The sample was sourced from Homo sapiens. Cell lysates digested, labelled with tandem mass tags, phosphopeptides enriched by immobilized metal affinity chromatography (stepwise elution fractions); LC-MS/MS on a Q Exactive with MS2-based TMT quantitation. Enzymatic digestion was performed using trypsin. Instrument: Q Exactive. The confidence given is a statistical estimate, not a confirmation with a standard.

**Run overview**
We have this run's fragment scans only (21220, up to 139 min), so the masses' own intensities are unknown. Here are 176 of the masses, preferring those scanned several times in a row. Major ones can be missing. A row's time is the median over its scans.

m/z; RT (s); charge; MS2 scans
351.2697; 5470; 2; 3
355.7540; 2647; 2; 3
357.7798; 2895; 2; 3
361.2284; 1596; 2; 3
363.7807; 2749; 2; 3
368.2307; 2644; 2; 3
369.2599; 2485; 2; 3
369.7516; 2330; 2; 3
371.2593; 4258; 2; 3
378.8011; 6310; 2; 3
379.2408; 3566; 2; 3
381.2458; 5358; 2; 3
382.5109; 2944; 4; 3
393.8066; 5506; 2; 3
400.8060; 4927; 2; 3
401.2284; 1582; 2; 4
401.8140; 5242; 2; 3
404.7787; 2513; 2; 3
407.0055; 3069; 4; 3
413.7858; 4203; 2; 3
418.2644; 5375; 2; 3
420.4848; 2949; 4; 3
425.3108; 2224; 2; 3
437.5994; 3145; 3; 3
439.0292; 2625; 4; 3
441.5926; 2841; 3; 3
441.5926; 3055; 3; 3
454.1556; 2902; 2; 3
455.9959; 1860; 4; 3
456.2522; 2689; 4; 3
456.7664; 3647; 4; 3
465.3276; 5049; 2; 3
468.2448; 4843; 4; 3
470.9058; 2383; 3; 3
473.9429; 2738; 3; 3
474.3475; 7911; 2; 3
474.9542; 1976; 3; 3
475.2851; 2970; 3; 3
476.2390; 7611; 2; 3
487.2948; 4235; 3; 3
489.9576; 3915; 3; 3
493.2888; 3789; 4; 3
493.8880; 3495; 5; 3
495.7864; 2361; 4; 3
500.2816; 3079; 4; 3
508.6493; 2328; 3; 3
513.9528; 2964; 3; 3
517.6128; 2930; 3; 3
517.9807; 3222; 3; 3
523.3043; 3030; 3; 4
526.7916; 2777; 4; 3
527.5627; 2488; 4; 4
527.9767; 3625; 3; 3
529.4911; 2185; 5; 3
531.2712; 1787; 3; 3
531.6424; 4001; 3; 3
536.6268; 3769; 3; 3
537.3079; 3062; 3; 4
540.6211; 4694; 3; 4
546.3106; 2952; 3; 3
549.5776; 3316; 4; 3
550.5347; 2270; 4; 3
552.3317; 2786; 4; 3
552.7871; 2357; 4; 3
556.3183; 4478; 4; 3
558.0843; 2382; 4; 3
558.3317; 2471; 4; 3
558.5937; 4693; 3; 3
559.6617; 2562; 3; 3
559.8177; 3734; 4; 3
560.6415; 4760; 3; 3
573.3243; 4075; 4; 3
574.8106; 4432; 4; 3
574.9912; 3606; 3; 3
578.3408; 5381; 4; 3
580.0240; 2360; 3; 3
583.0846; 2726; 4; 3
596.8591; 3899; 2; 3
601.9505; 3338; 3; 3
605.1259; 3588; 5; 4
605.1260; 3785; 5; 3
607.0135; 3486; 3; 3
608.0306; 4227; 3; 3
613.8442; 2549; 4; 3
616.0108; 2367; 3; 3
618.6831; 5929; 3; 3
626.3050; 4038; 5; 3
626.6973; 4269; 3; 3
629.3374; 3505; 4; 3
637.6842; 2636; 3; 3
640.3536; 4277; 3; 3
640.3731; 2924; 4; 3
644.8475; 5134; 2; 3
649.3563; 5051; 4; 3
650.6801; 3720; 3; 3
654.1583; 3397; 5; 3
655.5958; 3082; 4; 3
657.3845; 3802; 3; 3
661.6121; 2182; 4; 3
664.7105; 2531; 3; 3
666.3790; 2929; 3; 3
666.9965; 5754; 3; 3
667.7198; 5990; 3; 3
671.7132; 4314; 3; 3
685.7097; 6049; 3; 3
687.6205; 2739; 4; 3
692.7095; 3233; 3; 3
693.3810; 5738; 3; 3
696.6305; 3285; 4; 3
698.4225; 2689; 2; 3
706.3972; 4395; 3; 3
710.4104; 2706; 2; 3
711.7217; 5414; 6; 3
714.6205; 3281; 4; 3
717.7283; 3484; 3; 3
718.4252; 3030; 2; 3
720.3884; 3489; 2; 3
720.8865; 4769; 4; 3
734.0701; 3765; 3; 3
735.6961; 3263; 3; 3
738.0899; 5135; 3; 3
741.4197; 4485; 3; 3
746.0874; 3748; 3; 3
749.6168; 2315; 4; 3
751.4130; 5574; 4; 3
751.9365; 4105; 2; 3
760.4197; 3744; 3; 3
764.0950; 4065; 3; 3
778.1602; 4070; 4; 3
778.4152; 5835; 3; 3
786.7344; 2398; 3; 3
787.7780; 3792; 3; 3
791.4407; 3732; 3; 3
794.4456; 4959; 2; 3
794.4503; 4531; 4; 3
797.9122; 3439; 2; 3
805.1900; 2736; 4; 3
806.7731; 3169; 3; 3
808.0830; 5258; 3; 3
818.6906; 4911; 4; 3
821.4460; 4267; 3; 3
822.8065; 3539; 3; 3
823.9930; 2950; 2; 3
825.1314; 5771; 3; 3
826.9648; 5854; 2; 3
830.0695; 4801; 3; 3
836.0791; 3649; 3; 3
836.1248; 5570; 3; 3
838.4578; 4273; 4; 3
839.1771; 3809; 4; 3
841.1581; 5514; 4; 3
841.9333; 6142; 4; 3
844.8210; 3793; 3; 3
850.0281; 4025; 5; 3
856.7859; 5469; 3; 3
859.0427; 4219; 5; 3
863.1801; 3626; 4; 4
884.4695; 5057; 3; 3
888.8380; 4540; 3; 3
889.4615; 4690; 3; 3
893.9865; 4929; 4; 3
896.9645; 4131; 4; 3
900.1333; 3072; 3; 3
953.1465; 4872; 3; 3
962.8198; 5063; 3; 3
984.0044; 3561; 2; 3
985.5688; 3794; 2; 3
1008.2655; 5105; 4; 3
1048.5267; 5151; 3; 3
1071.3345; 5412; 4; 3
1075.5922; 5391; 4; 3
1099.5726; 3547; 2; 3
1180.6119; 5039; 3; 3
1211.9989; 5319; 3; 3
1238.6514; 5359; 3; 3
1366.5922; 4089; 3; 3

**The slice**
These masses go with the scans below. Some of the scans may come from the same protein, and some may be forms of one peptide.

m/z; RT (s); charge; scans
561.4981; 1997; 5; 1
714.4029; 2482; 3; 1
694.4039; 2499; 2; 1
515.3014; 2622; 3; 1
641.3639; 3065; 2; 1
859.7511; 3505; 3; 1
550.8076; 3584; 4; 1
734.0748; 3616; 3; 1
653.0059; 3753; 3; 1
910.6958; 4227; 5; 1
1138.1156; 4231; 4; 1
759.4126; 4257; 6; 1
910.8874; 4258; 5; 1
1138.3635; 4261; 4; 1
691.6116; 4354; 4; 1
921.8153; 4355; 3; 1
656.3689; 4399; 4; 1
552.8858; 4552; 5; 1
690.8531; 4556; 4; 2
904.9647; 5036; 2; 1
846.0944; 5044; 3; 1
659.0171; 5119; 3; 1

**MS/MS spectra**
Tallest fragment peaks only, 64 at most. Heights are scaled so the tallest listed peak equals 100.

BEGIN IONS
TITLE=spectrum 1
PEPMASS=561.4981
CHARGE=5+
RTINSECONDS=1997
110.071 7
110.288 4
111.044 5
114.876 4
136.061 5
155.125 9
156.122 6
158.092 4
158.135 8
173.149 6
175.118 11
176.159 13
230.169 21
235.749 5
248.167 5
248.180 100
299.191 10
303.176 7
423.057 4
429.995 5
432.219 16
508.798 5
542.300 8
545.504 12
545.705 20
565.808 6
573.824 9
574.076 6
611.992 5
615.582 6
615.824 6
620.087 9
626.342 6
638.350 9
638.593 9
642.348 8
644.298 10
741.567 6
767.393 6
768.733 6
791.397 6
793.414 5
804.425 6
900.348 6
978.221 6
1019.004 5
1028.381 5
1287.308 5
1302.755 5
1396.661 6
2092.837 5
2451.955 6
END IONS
ID: not identified

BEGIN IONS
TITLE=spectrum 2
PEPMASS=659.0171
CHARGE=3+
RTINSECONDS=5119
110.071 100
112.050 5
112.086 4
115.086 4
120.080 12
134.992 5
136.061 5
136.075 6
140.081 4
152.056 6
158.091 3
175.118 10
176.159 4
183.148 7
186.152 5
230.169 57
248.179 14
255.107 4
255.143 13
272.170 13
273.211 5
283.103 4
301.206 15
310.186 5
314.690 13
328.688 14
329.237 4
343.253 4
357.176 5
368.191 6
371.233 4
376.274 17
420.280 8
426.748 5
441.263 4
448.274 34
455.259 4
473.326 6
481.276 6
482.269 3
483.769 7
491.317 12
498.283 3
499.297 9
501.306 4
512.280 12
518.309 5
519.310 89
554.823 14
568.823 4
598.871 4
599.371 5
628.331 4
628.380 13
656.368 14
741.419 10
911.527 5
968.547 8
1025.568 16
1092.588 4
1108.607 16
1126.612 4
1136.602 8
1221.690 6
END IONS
ID: [TMT6plex]-AFAHIT[Phospho]GGGLLENIPR 99%
Protein: Trifunctional purine biosynthetic protein adenosine-3 (GART, P22102)
Fragment assignments: imm(H) = 110.071, b3 = 519.310, whole tag = 230.169, b2 = 448.274, y11-H3PO4 = 1108.607, y10 = 1025.568, b1 = 301.206, b4++ = 328.688, b4 = 656.368, y2-NH3 = 255.143, y2 = 272.170, b9-H3PO4++ = 512.280, imm(F) = 120.080, a3 = 491.317, y1 = 175.118, y6 = 741.419, y4 = 499.297, y9 = 968.547, a2 = 420.280, b8-H3PO4++ = 483.769, y12-H3PO4 = 1221.690, b6-H3PO4++ = 426.748, y8 = 911.527, int LEN = 357.176, a1 = 273.211, b10-H3PO4++ = 568.823, y5 = 628.331, imm(R-NH3) = 112.086, b7-H3PO4++ = 455.259, y4-NH3 = 482.269, y1-NH3 = 158.091

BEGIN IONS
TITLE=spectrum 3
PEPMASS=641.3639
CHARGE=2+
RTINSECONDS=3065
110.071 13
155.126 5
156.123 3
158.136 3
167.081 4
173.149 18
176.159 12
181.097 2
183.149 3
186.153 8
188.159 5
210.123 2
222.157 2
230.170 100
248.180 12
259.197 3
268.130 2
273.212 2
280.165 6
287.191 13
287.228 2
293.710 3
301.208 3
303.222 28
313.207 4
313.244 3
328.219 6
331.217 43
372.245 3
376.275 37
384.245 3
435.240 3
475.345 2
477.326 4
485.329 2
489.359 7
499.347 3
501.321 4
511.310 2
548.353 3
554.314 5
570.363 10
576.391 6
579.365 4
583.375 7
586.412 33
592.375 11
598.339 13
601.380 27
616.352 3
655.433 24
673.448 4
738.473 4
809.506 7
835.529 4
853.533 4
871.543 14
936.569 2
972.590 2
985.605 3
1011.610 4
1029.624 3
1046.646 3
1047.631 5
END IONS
ID: [TMT6plex]-TPTS[Phospho]PLK[TMT6plex] 80% / [TMT6plex]-TPT[Phospho]SPIK[TMT6plex] 10%
Protein: Protein phosphatase 1 regulatory subunit 12A (PPP1R12A, O14974) (or a close relative)
Fragment assignments, assuming the first: whole tag = 230.170, b1 = 331.217, y1 = 376.275, y3 = 586.412, a1 = 303.222, y4-H3PO4 = 655.433, b4-H3PO4 = 598.339, parent-H3PO4++ = 592.375, y2 = 489.359, y4-H3PO4++ = 328.219, y6-H3PO4 = 853.533, a3 = 501.321, b3-H2O = 511.310

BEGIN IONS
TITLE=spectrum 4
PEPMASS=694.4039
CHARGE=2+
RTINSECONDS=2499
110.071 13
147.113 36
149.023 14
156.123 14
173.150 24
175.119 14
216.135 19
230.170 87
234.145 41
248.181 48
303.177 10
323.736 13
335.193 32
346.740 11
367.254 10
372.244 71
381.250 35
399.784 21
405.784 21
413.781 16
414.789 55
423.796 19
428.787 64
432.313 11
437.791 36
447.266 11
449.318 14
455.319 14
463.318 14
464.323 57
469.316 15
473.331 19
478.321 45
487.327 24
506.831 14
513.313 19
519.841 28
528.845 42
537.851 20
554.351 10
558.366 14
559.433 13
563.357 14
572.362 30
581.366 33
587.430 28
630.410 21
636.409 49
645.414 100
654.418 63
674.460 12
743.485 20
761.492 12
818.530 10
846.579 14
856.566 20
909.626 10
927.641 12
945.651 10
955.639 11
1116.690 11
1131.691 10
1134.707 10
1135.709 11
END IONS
ID: unassigned

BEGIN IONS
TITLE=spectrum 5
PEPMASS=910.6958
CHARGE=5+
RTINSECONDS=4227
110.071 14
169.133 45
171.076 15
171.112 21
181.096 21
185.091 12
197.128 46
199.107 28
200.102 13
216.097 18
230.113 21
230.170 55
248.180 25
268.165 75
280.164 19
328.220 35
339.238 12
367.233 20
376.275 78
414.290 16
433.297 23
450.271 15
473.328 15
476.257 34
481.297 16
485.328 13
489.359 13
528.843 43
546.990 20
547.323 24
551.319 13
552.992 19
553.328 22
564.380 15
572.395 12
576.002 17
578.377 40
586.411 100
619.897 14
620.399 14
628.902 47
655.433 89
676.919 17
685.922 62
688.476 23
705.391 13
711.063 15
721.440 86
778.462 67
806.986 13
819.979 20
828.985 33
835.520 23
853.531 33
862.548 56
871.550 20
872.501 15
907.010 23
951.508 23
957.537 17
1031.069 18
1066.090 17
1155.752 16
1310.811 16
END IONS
ID: [TMT6plex]-TK[TMT6plex]PLASVTNANTSSTQAAPVAVTTPTVSSGQATPTS[Phospho]PIK[TMT6plex] 90%
Protein: Protein phosphatase 1 regulatory subunit 12A (PPP1R12A, O14974)
Fragment assignments: y3 = 586.411, y4-H3PO4 = 655.433, b10++ = 721.440, y1 = 376.275, int APV = 268.165, b11++ = 778.462, b9++ = 685.922, whole tag = 230.170, b8++ = 628.902, int PV = 197.128, int PV-CO = 169.133, b6++ = 528.843, b7++ = 578.377, y4-H3PO4++ = 328.220, y6++ = 476.257, y6-H3PO4 = 853.531, b12++ = 828.985, int TP = 199.107, b2 = 688.476, b14-H2O++ = 907.010, y6 = 951.508, int VA = 171.112, int TQ = 230.113, int TP-H2O = 181.096, b12-H2O++ = 819.979, int PVAV = 367.233, int TN = 216.097, b17++ = 1066.090, b15-H2O++ = 957.537, b9-H2O++ = 676.919, b7 = 1155.752, b13++ = 872.501, b8-H2O++ iso1 = 620.399, b8-H2O++ = 619.897, b5++ = 485.328, y2 = 489.359, int QA = 200.102

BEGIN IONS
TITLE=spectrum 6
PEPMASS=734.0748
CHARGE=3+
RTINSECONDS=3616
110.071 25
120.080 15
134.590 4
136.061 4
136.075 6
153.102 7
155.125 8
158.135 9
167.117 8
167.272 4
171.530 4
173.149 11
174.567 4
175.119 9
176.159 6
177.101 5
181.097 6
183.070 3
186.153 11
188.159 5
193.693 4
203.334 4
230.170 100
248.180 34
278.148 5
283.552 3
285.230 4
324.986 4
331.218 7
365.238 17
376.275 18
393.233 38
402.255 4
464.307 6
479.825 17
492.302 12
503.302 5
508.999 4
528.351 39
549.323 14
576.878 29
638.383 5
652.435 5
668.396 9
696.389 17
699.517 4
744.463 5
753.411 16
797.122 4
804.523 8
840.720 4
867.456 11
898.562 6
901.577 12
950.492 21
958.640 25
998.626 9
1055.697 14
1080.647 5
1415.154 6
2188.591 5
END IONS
ID: [TMT6plex]-YVGFGNT[Phospho]PPPQK[TMT6plex]K[TMT6plex] 99%
Protein: ADP-ribosylation factor GTPase-activating protein 1 (ARFGAP1, Q8N6T3)
Fragment assignments: whole tag = 230.170, y5++ = 528.351, b1 = 393.233, y6++ = 576.878, y4 = 958.640, b7-H3PO4 = 950.492, y1 = 376.275, a1 = 365.238, y4++ = 479.825, b4 = 696.389, b5 = 753.411, imm(F) = 120.080, b3 = 549.323, y5 = 1055.697, b2 = 492.302, b6 = 867.456, a4 = 668.396, imm(Y) = 136.075, a2 = 464.307

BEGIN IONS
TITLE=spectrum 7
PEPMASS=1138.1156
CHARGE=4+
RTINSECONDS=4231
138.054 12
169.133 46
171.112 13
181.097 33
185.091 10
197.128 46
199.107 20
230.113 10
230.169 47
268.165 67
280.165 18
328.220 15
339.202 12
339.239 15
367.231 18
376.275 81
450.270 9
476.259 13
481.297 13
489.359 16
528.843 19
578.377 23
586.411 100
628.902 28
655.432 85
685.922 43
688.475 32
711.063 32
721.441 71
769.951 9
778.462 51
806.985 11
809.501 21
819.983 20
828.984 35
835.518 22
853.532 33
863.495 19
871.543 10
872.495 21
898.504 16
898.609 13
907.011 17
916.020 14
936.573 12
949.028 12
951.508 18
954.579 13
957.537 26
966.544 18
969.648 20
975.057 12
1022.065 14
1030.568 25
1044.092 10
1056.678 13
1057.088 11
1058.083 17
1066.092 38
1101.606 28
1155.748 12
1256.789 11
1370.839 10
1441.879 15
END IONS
Same neutral mass as scan 5, at another charge and at about the same time. Recurring here: scan 5's b12++, b13++, b17++, y1, y2, y3, y6 and y6++.
ID: [TMT6plex]-TK[TMT6plex]PLASVTNANTSSTQAAPVAVTTPTVSSGQATPTS[Phospho]PIK[TMT6plex] 99%
Protein: Protein phosphatase 1 regulatory subunit 12A (PPP1R12A, O14974)
Fragment assignments: y3 = 586.411, y4-H3PO4 = 655.432, y1 = 376.275, b10++ = 721.441, int APV = 268.165, b11++ = 778.462, whole tag = 230.169, int PV = 197.128, int PV-CO = 169.133, b9++ = 685.922, b17++ = 1066.092, b12++ = 828.984, int TP-H2O = 181.097, y6-H3PO4 = 853.532, b2 = 688.475, b18++ = 1101.606, b8++ = 628.902, b15-H2O++ = 957.537, b16++ = 1030.568, b7++ = 578.377, b13++ = 872.495, b12-H2O++ = 819.983, b5 = 969.648, int TP = 199.107, b13-H2O++ = 863.495, b6++ = 528.843, y6 = 951.508, int PVAV = 367.231, b15++ = 966.544, b14-H2O++ = 907.011, y2 = 489.359, y4-H3PO4++ = 328.220, b10 = 1441.879, b14++ = 916.020, b16-NH3++ = 1022.065, b6 = 1056.678, int VA = 171.112, y7-H3PO4 = 954.579, y6++ = 476.259, b4 = 898.609, b7 = 1155.748, int AAPV = 339.202, b8 = 1256.789, b17-H2O++ = 1057.088, b9 = 1370.839, int TQ = 230.113, b11-NH3++ = 769.951

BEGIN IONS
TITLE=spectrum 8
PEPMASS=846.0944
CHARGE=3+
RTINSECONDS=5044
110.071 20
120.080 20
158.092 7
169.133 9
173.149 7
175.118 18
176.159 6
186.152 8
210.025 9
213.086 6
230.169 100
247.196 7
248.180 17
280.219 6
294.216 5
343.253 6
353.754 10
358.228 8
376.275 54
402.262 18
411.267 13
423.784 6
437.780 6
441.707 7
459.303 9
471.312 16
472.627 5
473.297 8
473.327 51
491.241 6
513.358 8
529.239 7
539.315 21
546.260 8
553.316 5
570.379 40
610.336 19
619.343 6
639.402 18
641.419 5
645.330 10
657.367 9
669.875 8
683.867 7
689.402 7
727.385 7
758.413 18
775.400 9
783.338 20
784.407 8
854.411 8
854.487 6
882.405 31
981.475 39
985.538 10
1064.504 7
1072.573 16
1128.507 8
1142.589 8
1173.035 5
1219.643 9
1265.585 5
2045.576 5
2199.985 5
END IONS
ID: [TMT6plex]-K[TMT6plex]FS[Phospho]AAC[Carbamidomethyl]NFSNILVNQER 99%
Protein: Endonuclease/exonuclease/phosphatase family domain-containing protein 1 (EEPD1, Q7L9B9)
Fragment assignments: whole tag = 230.169, imm(F) = 120.080, y1 = 175.118, b3-H3PO4++ = 402.262, y6 = 758.413, y9 = 1072.573, y8 = 985.538, y5 = 645.330, y10 = 1219.643, b10-H3PO4++ = 784.407, y4 = 546.260, b5-H3PO4++ = 473.297, y1-NH3 = 158.092, y4-NH3 = 529.239, b9-H3PO4++ = 727.385, b8-H3PO4++ = 683.867, b4-H3PO4++ = 437.780, b1++ = 294.216, b6-H3PO4++ = 553.316

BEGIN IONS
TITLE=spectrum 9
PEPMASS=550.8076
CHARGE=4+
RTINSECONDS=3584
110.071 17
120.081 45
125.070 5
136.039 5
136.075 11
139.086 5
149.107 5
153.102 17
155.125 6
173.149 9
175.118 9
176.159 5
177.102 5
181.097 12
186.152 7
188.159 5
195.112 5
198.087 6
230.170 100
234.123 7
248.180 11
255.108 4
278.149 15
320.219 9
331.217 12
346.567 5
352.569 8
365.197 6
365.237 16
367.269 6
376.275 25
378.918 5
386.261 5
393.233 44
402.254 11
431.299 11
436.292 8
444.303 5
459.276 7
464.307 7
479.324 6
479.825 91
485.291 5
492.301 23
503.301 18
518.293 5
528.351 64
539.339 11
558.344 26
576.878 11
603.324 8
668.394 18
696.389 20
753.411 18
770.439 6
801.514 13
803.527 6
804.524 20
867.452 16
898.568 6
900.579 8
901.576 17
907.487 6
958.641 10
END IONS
The same neutral mass as scan 6, at another charge. The peaks in common include that scan's b4, b5, b6, y1, y4, y4++, y5++ and y6++.
ID: [TMT6plex]-YVGFGNT[Phospho]PPPQK[TMT6plex]K[TMT6plex] 99%
Protein: ADP-ribosylation factor GTPase-activating protein 1 (ARFGAP1, Q8N6T3)
Fragment assignments: whole tag = 230.170, y4++ = 479.825, y5++ = 528.351, imm(F) = 120.081, b1 = 393.233, y1 = 376.275, b2 = 492.301, b4 = 696.389, b5 = 753.411, a4 = 668.394, a1 = 365.237, b6 = 867.452, y6++ = 576.878, y3++ = 431.299, imm(Y) = 136.075, y4 = 958.641, y4+++ = 320.219, y5+++ = 352.569, a2 = 464.307, y2++ = 367.269, int PP = 195.112

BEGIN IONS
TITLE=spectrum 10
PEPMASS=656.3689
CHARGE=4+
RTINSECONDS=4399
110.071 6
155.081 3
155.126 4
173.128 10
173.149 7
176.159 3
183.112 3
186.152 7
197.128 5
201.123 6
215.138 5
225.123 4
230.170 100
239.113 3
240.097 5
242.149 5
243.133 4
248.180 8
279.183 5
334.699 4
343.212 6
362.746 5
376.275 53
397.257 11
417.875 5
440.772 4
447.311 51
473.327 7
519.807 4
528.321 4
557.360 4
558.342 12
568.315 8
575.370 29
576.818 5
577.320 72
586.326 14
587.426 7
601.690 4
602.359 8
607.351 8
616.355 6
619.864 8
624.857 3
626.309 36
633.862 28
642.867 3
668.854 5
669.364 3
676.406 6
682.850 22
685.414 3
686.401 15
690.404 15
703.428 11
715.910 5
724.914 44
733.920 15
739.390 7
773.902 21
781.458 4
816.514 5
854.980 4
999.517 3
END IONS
ID: [TMT6plex]-K[TMT6plex]HS[Phospho]STGDLLSLELQQAK[TMT6plex] 90% / [TMT6plex]-K[TMT6plex]HSS[Phospho]TGDLLSLELQQAK[TMT6plex] 10%
Protein: Roquin-2 (RC3H2, Q9HBD1)
Fragment assignments, assuming the first: whole tag = 230.170, b7-H3PO4++ = 577.320, y1 = 376.275, y2 = 447.311, b7++ = 626.309, y3 = 575.370, b8-H3PO4++ = 633.862, b8++ = 682.850, b10-H2O++ = 773.902, b9-H3PO4++ = 690.404, y4-NH3 = 686.401, b10-H3PO4++ = 733.920, y3-NH3 = 558.342, b3-H3PO4++ = 397.257, y4 = 703.428, int LS-CO = 173.128, b1 = 587.426, b9++ = 739.390, int LS = 201.123, imm(H) = 110.071, b7+++ = 417.875, int LE-CO = 215.138, int LQ = 242.149, y5 = 816.514, b2++ = 362.746, int LE = 243.133, b12-H3PO4++ = 854.980, y3-H2O = 557.360, b4-H3PO4++ = 440.772, b6-H3PO4++ = 519.807, int LE-H2O = 225.123, int LS-H2O = 183.112, y4-H2O = 685.414

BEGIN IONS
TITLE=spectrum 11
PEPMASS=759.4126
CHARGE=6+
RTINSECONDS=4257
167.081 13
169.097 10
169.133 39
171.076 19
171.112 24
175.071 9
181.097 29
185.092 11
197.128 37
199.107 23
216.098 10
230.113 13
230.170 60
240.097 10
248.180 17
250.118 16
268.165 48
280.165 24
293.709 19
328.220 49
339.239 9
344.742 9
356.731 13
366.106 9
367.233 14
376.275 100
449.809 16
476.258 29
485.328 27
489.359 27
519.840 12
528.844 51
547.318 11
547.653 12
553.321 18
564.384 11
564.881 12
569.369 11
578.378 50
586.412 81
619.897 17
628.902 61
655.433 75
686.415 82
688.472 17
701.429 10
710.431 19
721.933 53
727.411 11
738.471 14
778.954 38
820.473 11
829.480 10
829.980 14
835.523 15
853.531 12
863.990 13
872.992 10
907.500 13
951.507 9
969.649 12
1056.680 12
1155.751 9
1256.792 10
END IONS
ID: [TMT6plex]-TK[TMT6plex]PLASVTN[Deamidated]ANTSSTQAAPVAVTTPTVSSGQATPT[Phospho]SPIK[TMT6plex] at M+1 80% / [TMT6plex]-TK[TMT6plex]PLASVTNANTSSTQAAPVAVTTPTVSSGQATPTS[Phospho]PIK[TMT6plex] at M+2 5%
Protein: Protein phosphatase 1 regulatory subunit 12A (PPP1R12A, O14974)
Fragment assignments, assuming the first: y1 = 376.275, b9++ = 686.415, y3 = 586.412, y4-H2O = 655.433, b8++ = 628.902, whole tag = 230.170, b10++ = 721.933, b6++ = 528.844, b7++ = 578.378, y4-H2O++ = 328.220, int APV = 268.165, int PV-CO = 169.133, b11++ = 778.954, int PV = 197.128, int TP-H2O = 181.097, y6++ = 476.258, b5++ = 485.328, y2 = 489.359, int VA = 171.112, int TP = 199.107, y3++ = 293.709, b8-H2O++ = 619.897, b2 = 688.472, b4++ = 449.809, b12++ iso1 = 829.980, int PVAV = 367.233, int TQ = 230.113, b13-H2O++ = 863.990, int SP-H2O = 167.081, b14-H2O++ = 907.500, b6-H2O++ = 519.840, y6-H3PO4 = 853.531, b6 = 1056.680, b5 = 969.649, b12-H2O++ = 820.473, b7-H2O++ = 569.369, int SP = 185.092, b12++ = 829.480, b13++ = 872.992, b8 = 1256.792, int AP = 169.097, int NT = 216.098, y6 = 951.507, b7 = 1155.751, int SS = 175.071, int PT[Phospho]S = 366.106, b2++ = 344.742

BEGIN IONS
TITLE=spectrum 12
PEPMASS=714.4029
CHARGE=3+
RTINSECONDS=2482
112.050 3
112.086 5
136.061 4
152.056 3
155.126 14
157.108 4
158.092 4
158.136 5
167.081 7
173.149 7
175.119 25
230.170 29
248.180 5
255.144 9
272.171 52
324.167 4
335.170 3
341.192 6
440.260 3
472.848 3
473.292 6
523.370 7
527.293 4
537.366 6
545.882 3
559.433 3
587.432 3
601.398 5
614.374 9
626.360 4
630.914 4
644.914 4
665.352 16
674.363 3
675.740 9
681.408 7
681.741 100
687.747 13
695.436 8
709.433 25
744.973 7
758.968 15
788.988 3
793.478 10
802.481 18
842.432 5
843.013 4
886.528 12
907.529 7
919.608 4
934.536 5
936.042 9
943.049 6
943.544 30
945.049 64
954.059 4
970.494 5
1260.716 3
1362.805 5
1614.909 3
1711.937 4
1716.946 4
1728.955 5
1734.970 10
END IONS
ID: [TMT6plex]-K[TMT6plex]K[TMT6plex]EQSEVSVS[Phospho]PR 98%
Protein: Arginine/serine-rich coiled-coil protein 2 (RSRC2, Q7L4I2)
Fragment assignments: parent-H3PO4+++ = 681.741, y2 = 272.171, whole tag = 230.170, b6++ = 709.433, y1 = 175.119, b8++ = 802.481, b7++ = 758.968, b10-H3PO4++ = 886.528, b8-H2O++ = 793.478, y2-NH3 = 255.144, y3-H3PO4 = 341.192, b3++ = 537.366, y9-H3PO4 = 970.494, y8-H3PO4 = 842.432, b4++ = 601.398, imm(R-NH3) = 112.086, y1-NH3 = 158.092, y5-H3PO4 = 527.293, y6-H3PO4 = 626.360, y1-H2O = 157.108, b9-H2O++ = 843.013, b5++ = 644.914, b1 = 587.432, a1 = 559.433, y4-H3PO4 = 440.260, b2++ = 472.848

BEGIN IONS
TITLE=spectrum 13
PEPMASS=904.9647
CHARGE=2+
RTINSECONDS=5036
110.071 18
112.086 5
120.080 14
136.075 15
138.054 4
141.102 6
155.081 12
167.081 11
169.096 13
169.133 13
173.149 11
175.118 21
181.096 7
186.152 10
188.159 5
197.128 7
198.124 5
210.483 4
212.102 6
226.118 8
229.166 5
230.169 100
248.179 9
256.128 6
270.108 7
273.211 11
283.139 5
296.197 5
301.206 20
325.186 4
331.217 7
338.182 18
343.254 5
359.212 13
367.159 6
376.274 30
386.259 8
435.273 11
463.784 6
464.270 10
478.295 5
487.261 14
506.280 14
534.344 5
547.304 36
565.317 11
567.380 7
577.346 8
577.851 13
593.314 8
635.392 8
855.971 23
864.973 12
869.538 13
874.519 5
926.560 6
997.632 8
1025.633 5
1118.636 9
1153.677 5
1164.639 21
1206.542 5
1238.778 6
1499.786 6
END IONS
ID: [TMT6plex]-EFSPFGS[Phospho]ITSAK[TMT6plex] 95%
Protein: Polyadenylate-binding protein 4 (PABPC4, Q13310)
Fragment assignments: whole tag = 230.169, y1 = 376.274, parent-H3PO4++ = 855.971, b2 = 506.280, imm(F) = 120.080, b1 = 359.212, a3 = 565.317, y9-H3PO4 = 1118.636, b3 = 593.314, y4 = 635.392, a1 = 331.217, y7-H3PO4 = 874.519, y3 = 534.344

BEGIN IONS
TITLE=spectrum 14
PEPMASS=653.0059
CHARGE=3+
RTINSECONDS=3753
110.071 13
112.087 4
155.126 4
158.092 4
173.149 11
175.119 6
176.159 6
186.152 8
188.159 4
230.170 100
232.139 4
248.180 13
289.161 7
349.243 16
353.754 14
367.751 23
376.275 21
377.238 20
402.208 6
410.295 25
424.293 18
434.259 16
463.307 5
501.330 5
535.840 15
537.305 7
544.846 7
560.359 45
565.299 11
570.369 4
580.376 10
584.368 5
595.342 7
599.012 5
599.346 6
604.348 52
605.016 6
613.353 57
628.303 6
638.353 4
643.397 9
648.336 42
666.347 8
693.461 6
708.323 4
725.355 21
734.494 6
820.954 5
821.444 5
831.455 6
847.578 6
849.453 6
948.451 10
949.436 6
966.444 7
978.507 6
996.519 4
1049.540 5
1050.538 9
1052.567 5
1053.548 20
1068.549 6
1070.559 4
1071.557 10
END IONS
ID: [TMT6plex]-FK[TMT6plex]IPGS[Phospho]PPESM[Oxidation]GR 95%
Protein: Rab GDP dissociation inhibitor beta (GDI2, P50395)
Fragment assignments: whole tag = 230.170, b2++ = 367.751, y7-CH4SO = 725.355, b1 = 377.238, b3++ = 424.293, a1 = 349.243, b6-H3PO4++ = 535.840, y4-CH4SO = 402.208, y1 = 175.119, b3 = 847.578, y6-CH4SO = 628.303, b2 = 734.494, b5++ = 501.330, b7-H3PO4++ = 584.368, y1-NH3 = 158.092, y2 = 232.139, imm(R-NH3) = 112.087

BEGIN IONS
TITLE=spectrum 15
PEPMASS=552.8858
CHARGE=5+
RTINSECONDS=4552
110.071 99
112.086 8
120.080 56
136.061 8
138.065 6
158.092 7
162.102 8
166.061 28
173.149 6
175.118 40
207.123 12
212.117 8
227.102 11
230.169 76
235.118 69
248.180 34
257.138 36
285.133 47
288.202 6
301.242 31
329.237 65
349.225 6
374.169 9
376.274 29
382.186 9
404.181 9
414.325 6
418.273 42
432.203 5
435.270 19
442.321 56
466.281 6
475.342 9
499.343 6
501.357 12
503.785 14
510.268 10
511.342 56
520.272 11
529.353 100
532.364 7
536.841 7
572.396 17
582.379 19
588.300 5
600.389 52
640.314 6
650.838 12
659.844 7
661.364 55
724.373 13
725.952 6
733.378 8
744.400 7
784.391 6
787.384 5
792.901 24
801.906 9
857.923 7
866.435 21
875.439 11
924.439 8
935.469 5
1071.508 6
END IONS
ID: [TMT6plex]-VLSAPPHFHFGQTNRT[Phospho]PEFLR 90% / [TMT6plex]-VLSAPPHFHFGQT[Phospho]NRTPEFLR 5%
Protein: Elongation factor 1-gamma (EEF1G, P26641)
Fragment assignments, assuming the first: b3 = 529.353, imm(H) = 110.071, whole tag = 230.169, int PH = 235.118, b1 = 329.237, b3-H2O = 511.342, b2 = 442.321, imm(F) = 120.080, y5 = 661.364, b4 = 600.389, int HF = 285.133, y1 = 175.118, int HF-CO = 257.138, a1 = 301.242, y13-H3PO4++ = 792.901, y14-H3PO4++ = 866.435, b4-H2O = 582.379, y3 = 435.270, a4 = 572.396, y12-H3PO4++ = 724.373, int PH-CO = 207.123, a3 = 501.357, y11-H3PO4++ = 650.838, int PE = 227.102, int PHF = 382.186, int PEF = 374.169, imm(R-NH3) = 112.086, y1-NH3 = 158.092, y6-H3PO4 = 744.400, y2 = 288.202, a2 = 414.325, b7++ = 466.281, int FHF = 432.203

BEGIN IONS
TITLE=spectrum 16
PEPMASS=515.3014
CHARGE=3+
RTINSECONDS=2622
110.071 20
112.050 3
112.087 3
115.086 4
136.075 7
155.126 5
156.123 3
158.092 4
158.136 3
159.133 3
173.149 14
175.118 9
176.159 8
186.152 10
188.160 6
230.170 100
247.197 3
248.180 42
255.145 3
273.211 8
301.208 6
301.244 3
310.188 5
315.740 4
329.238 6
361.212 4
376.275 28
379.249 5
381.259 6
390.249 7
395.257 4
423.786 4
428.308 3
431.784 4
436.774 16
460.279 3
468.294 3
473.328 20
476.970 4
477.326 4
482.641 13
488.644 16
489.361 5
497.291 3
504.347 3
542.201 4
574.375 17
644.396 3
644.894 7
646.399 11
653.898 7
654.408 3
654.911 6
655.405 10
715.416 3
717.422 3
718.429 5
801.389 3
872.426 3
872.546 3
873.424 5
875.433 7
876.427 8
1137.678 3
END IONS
ID: unassigned

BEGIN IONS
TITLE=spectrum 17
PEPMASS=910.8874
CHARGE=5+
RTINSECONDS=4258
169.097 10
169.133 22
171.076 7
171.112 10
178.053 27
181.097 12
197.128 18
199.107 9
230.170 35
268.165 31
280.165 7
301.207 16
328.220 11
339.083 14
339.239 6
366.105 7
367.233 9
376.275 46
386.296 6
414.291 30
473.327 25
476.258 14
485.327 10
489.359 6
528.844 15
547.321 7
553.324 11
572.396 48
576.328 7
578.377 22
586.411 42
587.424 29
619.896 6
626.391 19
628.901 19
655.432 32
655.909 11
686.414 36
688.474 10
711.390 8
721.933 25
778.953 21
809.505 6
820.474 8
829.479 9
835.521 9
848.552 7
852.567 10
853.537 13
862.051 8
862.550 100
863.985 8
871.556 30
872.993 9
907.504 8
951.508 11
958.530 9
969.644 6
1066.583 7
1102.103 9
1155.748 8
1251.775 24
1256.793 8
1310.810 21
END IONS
Against scan 5, this peptide measures about 0.96 Da heavier. Shared peaks include scan 5's b7, b7++, b8++, y1, y2, y3, y6 and y6++. Moved by the same mass, divided by the ion's charge: scan 5's b9++ to 686.414, b10++ to 721.933, b11++ to 778.953, b12++ to 829.479, b13++ to 872.993.
ID: [TMT6plex]-TK[TMT6plex]PLASVTN[Deamidated]ANTSSTQAAPVAVTTPTVSSGQATPT[Phospho]SPIK[TMT6plex] 90%
Protein: Protein phosphatase 1 regulatory subunit 12A (PPP1R12A, O14974)
Fragment assignments: y1 = 376.275, y3 = 586.411, b9++ = 686.414, whole tag = 230.170, y4-H2O = 655.432, int APV = 268.165, b10++ = 721.933, b7++ = 578.377, b11++ = 778.953, b8++ = 628.901, b6++ = 528.844, y6++ = 476.258, y6-H3PO4 = 853.537, y4-H2O++ = 328.220, y6 = 951.508, b5++ = 485.327, b2 = 688.474, b13++ = 872.993, b18++ = 1102.103, b12++ = 829.479, int PVAV = 367.233, b8 = 1256.793, b7 = 1155.748, b13-H2O++ = 863.985, b14-H2O++ = 907.504, b12-H2O++ = 820.474, int PT[Phospho]S = 366.105, b17++ = 1066.583, y2 = 489.359, b8-H2O++ = 619.896, b5 = 969.644

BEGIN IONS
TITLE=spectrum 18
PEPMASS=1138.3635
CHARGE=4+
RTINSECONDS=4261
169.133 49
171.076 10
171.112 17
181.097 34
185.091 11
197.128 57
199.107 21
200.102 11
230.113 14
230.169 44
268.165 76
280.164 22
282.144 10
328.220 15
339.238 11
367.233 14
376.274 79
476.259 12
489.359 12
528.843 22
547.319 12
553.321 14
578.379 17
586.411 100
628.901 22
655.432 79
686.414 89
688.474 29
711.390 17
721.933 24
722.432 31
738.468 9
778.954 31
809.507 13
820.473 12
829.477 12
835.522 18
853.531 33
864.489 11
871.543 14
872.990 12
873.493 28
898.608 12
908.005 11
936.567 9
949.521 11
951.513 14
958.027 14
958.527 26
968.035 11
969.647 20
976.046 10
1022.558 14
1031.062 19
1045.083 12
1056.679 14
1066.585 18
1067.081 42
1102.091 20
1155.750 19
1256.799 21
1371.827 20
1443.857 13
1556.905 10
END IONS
Same neutral mass as scan 17, at another charge and at about the same time. A modification may sit on another residue here, which would move the fragments between the two sites. Shared peaks include scan 17's b8, b8++, b9++, b10++, b11++, y1, y2 and y3.
ID: [TMT6plex]-TK[TMT6plex]PLASVTN[Deamidated]ANT[Phospho]SSTQAAPVAVTTPTVSSGQATPTSPIK[TMT6plex] 85% / anything else 15%
Protein: Protein phosphatase 1 regulatory subunit 12A (PPP1R12A, O14974)
Fragment assignments: y3 = 586.411, b9++ = 686.414, y4-H2O = 655.432, y1 = 376.274, int APV = 268.165, int PV = 197.128, int PV-CO = 169.133, whole tag = 230.169, int TP-H2O = 181.097, y6-H2O = 853.531, b11++ = 778.954, b10++ iso1 = 722.432, b2 = 688.474, b15-H3PO4++ iso1 = 958.527, b10++ = 721.933, b8++ = 628.901, b6++ = 528.843, b8 = 1256.799, int TP = 199.107, b5 = 969.647, b9 = 1371.827, b7 = 1155.750, b7++ = 578.379, int VA = 171.112, y4-H2O++ = 328.220, y17++ = 951.513, int PVAV = 367.233, b6 = 1056.679, int TQ = 230.113, y6 = 871.543, b15-H3PO4++ = 958.027, b12-H3PO4++ = 820.473, b4 = 898.608, y2 = 489.359, int SP = 185.091, int QA = 200.102, b11 = 1556.905

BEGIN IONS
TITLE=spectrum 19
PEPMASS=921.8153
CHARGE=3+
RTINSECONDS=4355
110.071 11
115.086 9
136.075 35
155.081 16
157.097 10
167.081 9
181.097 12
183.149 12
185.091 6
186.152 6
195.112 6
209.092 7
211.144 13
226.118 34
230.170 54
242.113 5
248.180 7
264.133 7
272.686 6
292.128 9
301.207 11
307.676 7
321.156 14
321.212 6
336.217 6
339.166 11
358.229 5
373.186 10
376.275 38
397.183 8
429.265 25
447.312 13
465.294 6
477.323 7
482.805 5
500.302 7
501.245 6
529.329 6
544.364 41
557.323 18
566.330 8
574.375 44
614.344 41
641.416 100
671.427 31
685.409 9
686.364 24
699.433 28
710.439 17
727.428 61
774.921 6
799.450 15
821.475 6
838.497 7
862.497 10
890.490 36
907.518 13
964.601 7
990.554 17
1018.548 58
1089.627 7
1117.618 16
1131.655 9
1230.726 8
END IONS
ID: [TMT6plex]-AQQGLYQVPGPSPQFQS[Phospho]PPAK[TMT6plex] 98%
Protein: Breast cancer anti-estrogen resistance protein 1 (BCAR1, P56945)
Fragment assignments: y4 = 641.416, b5 = 727.428, b7 = 1018.548, whole tag = 230.170, b4 = 614.344, y3 = 544.364, y1 = 376.275, b6 = 890.490, imm(Y) = 136.075, int PQ = 226.118, a5 = 699.433, b2 = 429.265, b3 = 557.323, a7 = 990.554, y5-H3PO4 = 710.439, b8 = 1117.618, int PG = 155.081, y2 = 447.312, b1 = 301.207, int PGPS = 339.166, int PQF = 373.186, a6 = 862.497, int PS-CO = 157.097, int PS-H2O = 167.081, int YQ = 292.128, y6-H3PO4 = 838.497, a8 = 1089.627, int YQ-CO = 264.133, y4++ = 321.212, int PS = 185.091, y3++ = 272.686, y13-H3PO4++ = 774.921, int PQFQ = 501.245, int PP = 195.112, a3 = 529.329, int GPS = 242.113

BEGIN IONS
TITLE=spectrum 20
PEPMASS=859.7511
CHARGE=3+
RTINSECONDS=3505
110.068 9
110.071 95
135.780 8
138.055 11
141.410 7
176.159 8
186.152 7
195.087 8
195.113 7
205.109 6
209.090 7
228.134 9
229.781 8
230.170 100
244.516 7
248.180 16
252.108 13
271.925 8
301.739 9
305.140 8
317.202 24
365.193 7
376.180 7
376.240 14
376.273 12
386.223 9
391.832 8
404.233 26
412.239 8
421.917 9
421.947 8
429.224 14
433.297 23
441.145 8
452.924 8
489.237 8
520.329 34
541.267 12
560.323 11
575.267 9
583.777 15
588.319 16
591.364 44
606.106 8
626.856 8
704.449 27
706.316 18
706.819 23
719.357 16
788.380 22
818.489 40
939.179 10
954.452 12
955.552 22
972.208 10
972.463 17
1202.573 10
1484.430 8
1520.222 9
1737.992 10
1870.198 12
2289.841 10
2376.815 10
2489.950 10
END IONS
ID: [TMT6plex]-SSPSMS[Phospho]PSHGMNIHNLASGK[TMT6plex] 90% / [TMT6plex]-SSPSMSPS[Phospho]HGMNIHNLASGK[TMT6plex] 10%
Protein: Ran-binding protein 9 (RANBP9, Q96S59)
Fragment assignments, assuming the first: whole tag = 230.170, imm(H) = 110.071, y4 = 591.364, y6 = 818.489, y3 = 520.329, y5 = 704.449, b2 = 404.233, b1 = 317.202, y2 = 433.297, b12-H3PO4++ iso1 = 706.819, b6-H3PO4 = 788.380, y7 = 955.552, b12-H3PO4++ = 706.316, b8-H3PO4 = 972.463, b5 = 719.357, b4 = 588.319, b10-H3PO4++ = 583.777, a2 = 376.240, int HN = 252.108, y1 = 376.273, a4 = 560.323, int NI = 228.134, b2-H2O = 386.223, int HG = 195.087, int NIH = 365.193

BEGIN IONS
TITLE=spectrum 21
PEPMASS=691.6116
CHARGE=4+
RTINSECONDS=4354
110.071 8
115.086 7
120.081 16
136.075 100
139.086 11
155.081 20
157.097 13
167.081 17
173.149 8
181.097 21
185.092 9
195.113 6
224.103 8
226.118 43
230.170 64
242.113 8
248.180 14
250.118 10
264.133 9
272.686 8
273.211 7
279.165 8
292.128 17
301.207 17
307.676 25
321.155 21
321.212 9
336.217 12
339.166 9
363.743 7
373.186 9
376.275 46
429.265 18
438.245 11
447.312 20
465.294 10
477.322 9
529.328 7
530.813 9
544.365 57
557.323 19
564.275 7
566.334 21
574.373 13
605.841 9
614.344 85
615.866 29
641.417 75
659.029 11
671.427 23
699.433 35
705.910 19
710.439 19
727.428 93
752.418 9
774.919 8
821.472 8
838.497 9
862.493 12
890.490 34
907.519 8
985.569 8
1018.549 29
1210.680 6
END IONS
Same neutral mass as scan 19, at another charge and at about the same time. The peaks in common include that scan's b6, b7, y1, y2, y3, y3++, y4 and y4++.
ID: [TMT6plex]-AQQGLYQVPGPSPQFQS[Phospho]PPAK[TMT6plex] 99%
Protein: Breast cancer anti-estrogen resistance protein 1 (BCAR1, P56945)
Fragment assignments: imm(Y) = 136.075, b5 = 727.428, b4 = 614.344, y4 = 641.417, whole tag = 230.170, y3 = 544.365, y1 = 376.275, int PQ = 226.118, a5 = 699.433, b6 = 890.490, b7 = 1018.549, y2 = 447.312, int PG = 155.081, b3 = 557.323, y5-H3PO4 = 710.439, b2 = 429.265, b1 = 301.207, int YQ = 292.128, int PS-H2O = 167.081, imm(F) = 120.081, int PS-CO = 157.097, a6 = 862.493, int PS = 185.092, y4++ = 321.212, y6-H3PO4 = 838.497, int PQF = 373.186, int YQ-CO = 264.133, y9-H3PO4++ = 605.841, int PGPS = 339.166, y13-H3PO4++ = 774.919, y3++ = 272.686, y7-H3PO4 = 985.569, int GPS = 242.113, int GPS-H2O = 224.103, a3 = 529.328, int PGPSPQ = 564.275, a1 = 273.211, y9-H3PO4 = 1210.680, int PP = 195.113

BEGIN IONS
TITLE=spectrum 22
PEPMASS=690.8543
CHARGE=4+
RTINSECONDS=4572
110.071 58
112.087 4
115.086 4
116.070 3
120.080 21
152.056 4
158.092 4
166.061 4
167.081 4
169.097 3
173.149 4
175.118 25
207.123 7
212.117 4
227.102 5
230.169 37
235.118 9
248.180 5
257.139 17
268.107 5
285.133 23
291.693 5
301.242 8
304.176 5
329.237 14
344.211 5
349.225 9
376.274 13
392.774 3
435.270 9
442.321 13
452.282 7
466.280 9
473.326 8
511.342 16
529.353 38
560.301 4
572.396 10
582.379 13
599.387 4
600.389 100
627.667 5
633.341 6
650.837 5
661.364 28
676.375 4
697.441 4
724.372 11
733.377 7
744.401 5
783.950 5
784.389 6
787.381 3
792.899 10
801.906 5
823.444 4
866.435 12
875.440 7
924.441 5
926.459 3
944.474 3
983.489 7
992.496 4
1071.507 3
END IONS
Same neutral mass as scan 15, at another charge and at about the same time. The peaks in common include that scan's b1, b2, b3, b4, b7++, y1, y3 and y5.
ID: [TMT6plex]-VLSAPPHFHFGQTNRT[Phospho]PEFLR 95% / [TMT6plex]-VLSAPPHFHFGQT[Phospho]NRTPEFLR 5%
Protein: Elongation factor 1-gamma (EEF1G, P26641)
Fragment assignments, assuming the first: b4 = 600.389, imm(H) = 110.071, b3 = 529.353, whole tag = 230.169, y5 = 661.364, y1 = 175.118, int HF = 285.133, imm(F) = 120.080, int HF-CO = 257.139, b3-H2O = 511.342, b1 = 329.237, b2 = 442.321, b4-H2O = 582.379, y14-H3PO4++ = 866.435, y12-H3PO4++ = 724.372, y13-H3PO4++ = 792.899, a4 = 572.396, b7++ = 466.280, y3 = 435.270, int PH = 235.118, a1 = 301.242, int PH-CO = 207.123, y16-H3PO4++ = 983.489, int PE = 227.102, y6-H3PO4 = 744.401, y11-H3PO4++ = 650.837, imm(R-NH3) = 112.087, y1-NH3 = 158.092, b5 = 697.441, int AP = 169.097

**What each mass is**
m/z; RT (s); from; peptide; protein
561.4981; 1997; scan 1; unassigned; -
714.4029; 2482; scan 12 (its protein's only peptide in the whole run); [TMT6plex]-K[TMT6plex]K[TMT6plex]EQSEVSVS[Phospho]PR; RSRC2 (rests on one peptide)
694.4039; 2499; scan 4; unassigned; -
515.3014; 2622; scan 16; unassigned; -
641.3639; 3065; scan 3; [TMT6plex]-TPTS[Phospho]PLK[TMT6plex] (site uncertain); PPP1R12A (or a close relative)
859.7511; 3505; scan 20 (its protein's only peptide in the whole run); [TMT6plex]-SSPSMS[Phospho]PSHGMNIHNLASGK[TMT6plex] (site uncertain); RANBP9 (rests on one peptide)
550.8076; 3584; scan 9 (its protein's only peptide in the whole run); [TMT6plex]-YVGFGNT[Phospho]PPPQK[TMT6plex]K[TMT6plex]; ARFGAP1 (rests on one peptide)
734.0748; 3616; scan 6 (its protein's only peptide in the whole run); [TMT6plex]-YVGFGNT[Phospho]PPPQK[TMT6plex]K[TMT6plex]; ARFGAP1 (rests on one peptide)
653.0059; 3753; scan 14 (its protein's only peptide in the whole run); [TMT6plex]-FK[TMT6plex]IPGS[Phospho]PPESM[Oxidation]GR; GDI2 (rests on one peptide)
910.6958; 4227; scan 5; [TMT6plex]-TK[TMT6plex]PLASVTNANTSSTQAAPVAVTTPTVSSGQATPTS[Phospho]PIK[TMT6plex]; PPP1R12A
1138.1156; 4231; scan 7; [TMT6plex]-TK[TMT6plex]PLASVTNANTSSTQAAPVAVTTPTVSSGQATPTS[Phospho]PIK[TMT6plex]; PPP1R12A
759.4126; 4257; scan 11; [TMT6plex]-TK[TMT6plex]PLASVTN[Deamidated]ANTSSTQAAPVAVTTPTVSSGQATPT[Phospho]SPIK[TMT6plex] at M+1 (modification uncertain); PPP1R12A
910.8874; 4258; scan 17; [TMT6plex]-TK[TMT6plex]PLASVTN[Deamidated]ANTSSTQAAPVAVTTPTVSSGQATPT[Phospho]SPIK[TMT6plex]; PPP1R12A
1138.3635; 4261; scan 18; [TMT6plex]-TK[TMT6plex]PLASVTN[Deamidated]ANT[Phospho]SSTQAAPVAVTTPTVSSGQATPTSPIK[TMT6plex]; PPP1R12A
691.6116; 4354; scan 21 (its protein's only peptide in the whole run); [TMT6plex]-AQQGLYQVPGPSPQFQS[Phospho]PPAK[TMT6plex]; BCAR1 (rests on one peptide)
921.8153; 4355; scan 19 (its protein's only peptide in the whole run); [TMT6plex]-AQQGLYQVPGPSPQFQS[Phospho]PPAK[TMT6plex]; BCAR1 (rests on one peptide)
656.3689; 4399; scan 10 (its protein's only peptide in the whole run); [TMT6plex]-K[TMT6plex]HS[Phospho]STGDLLSLELQQAK[TMT6plex] (site uncertain); RC3H2 (rests on one peptide)
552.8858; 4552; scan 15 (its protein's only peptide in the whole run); [TMT6plex]-VLSAPPHFHFGQTNRT[Phospho]PEFLR (site uncertain); EEF1G (rests on one peptide)
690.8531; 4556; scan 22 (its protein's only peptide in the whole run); [TMT6plex]-VLSAPPHFHFGQTNRT[Phospho]PEFLR (site uncertain); EEF1G (rests on one peptide)
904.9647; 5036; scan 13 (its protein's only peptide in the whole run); [TMT6plex]-EFSPFGS[Phospho]ITSAK[TMT6plex]; PABPC4 (rests on one peptide)
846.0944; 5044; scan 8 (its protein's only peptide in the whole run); [TMT6plex]-K[TMT6plex]FS[Phospho]AAC[Carbamidomethyl]NFSNILVNQER; EEPD1 (rests on one peptide)
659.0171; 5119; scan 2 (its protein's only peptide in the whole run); [TMT6plex]-AFAHIT[Phospho]GGGLLENIPR; GART (rests on one peptide)

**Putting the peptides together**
- Scans 3, 5, 7, 11, 17 and 18: 2 peptides of Protein phosphatase 1 regulatory subunit 12A (PPP1R12A, O14974). These scans cover residues 374-412 of its 1030 residues. 1 of the peptides could also come from a close relative.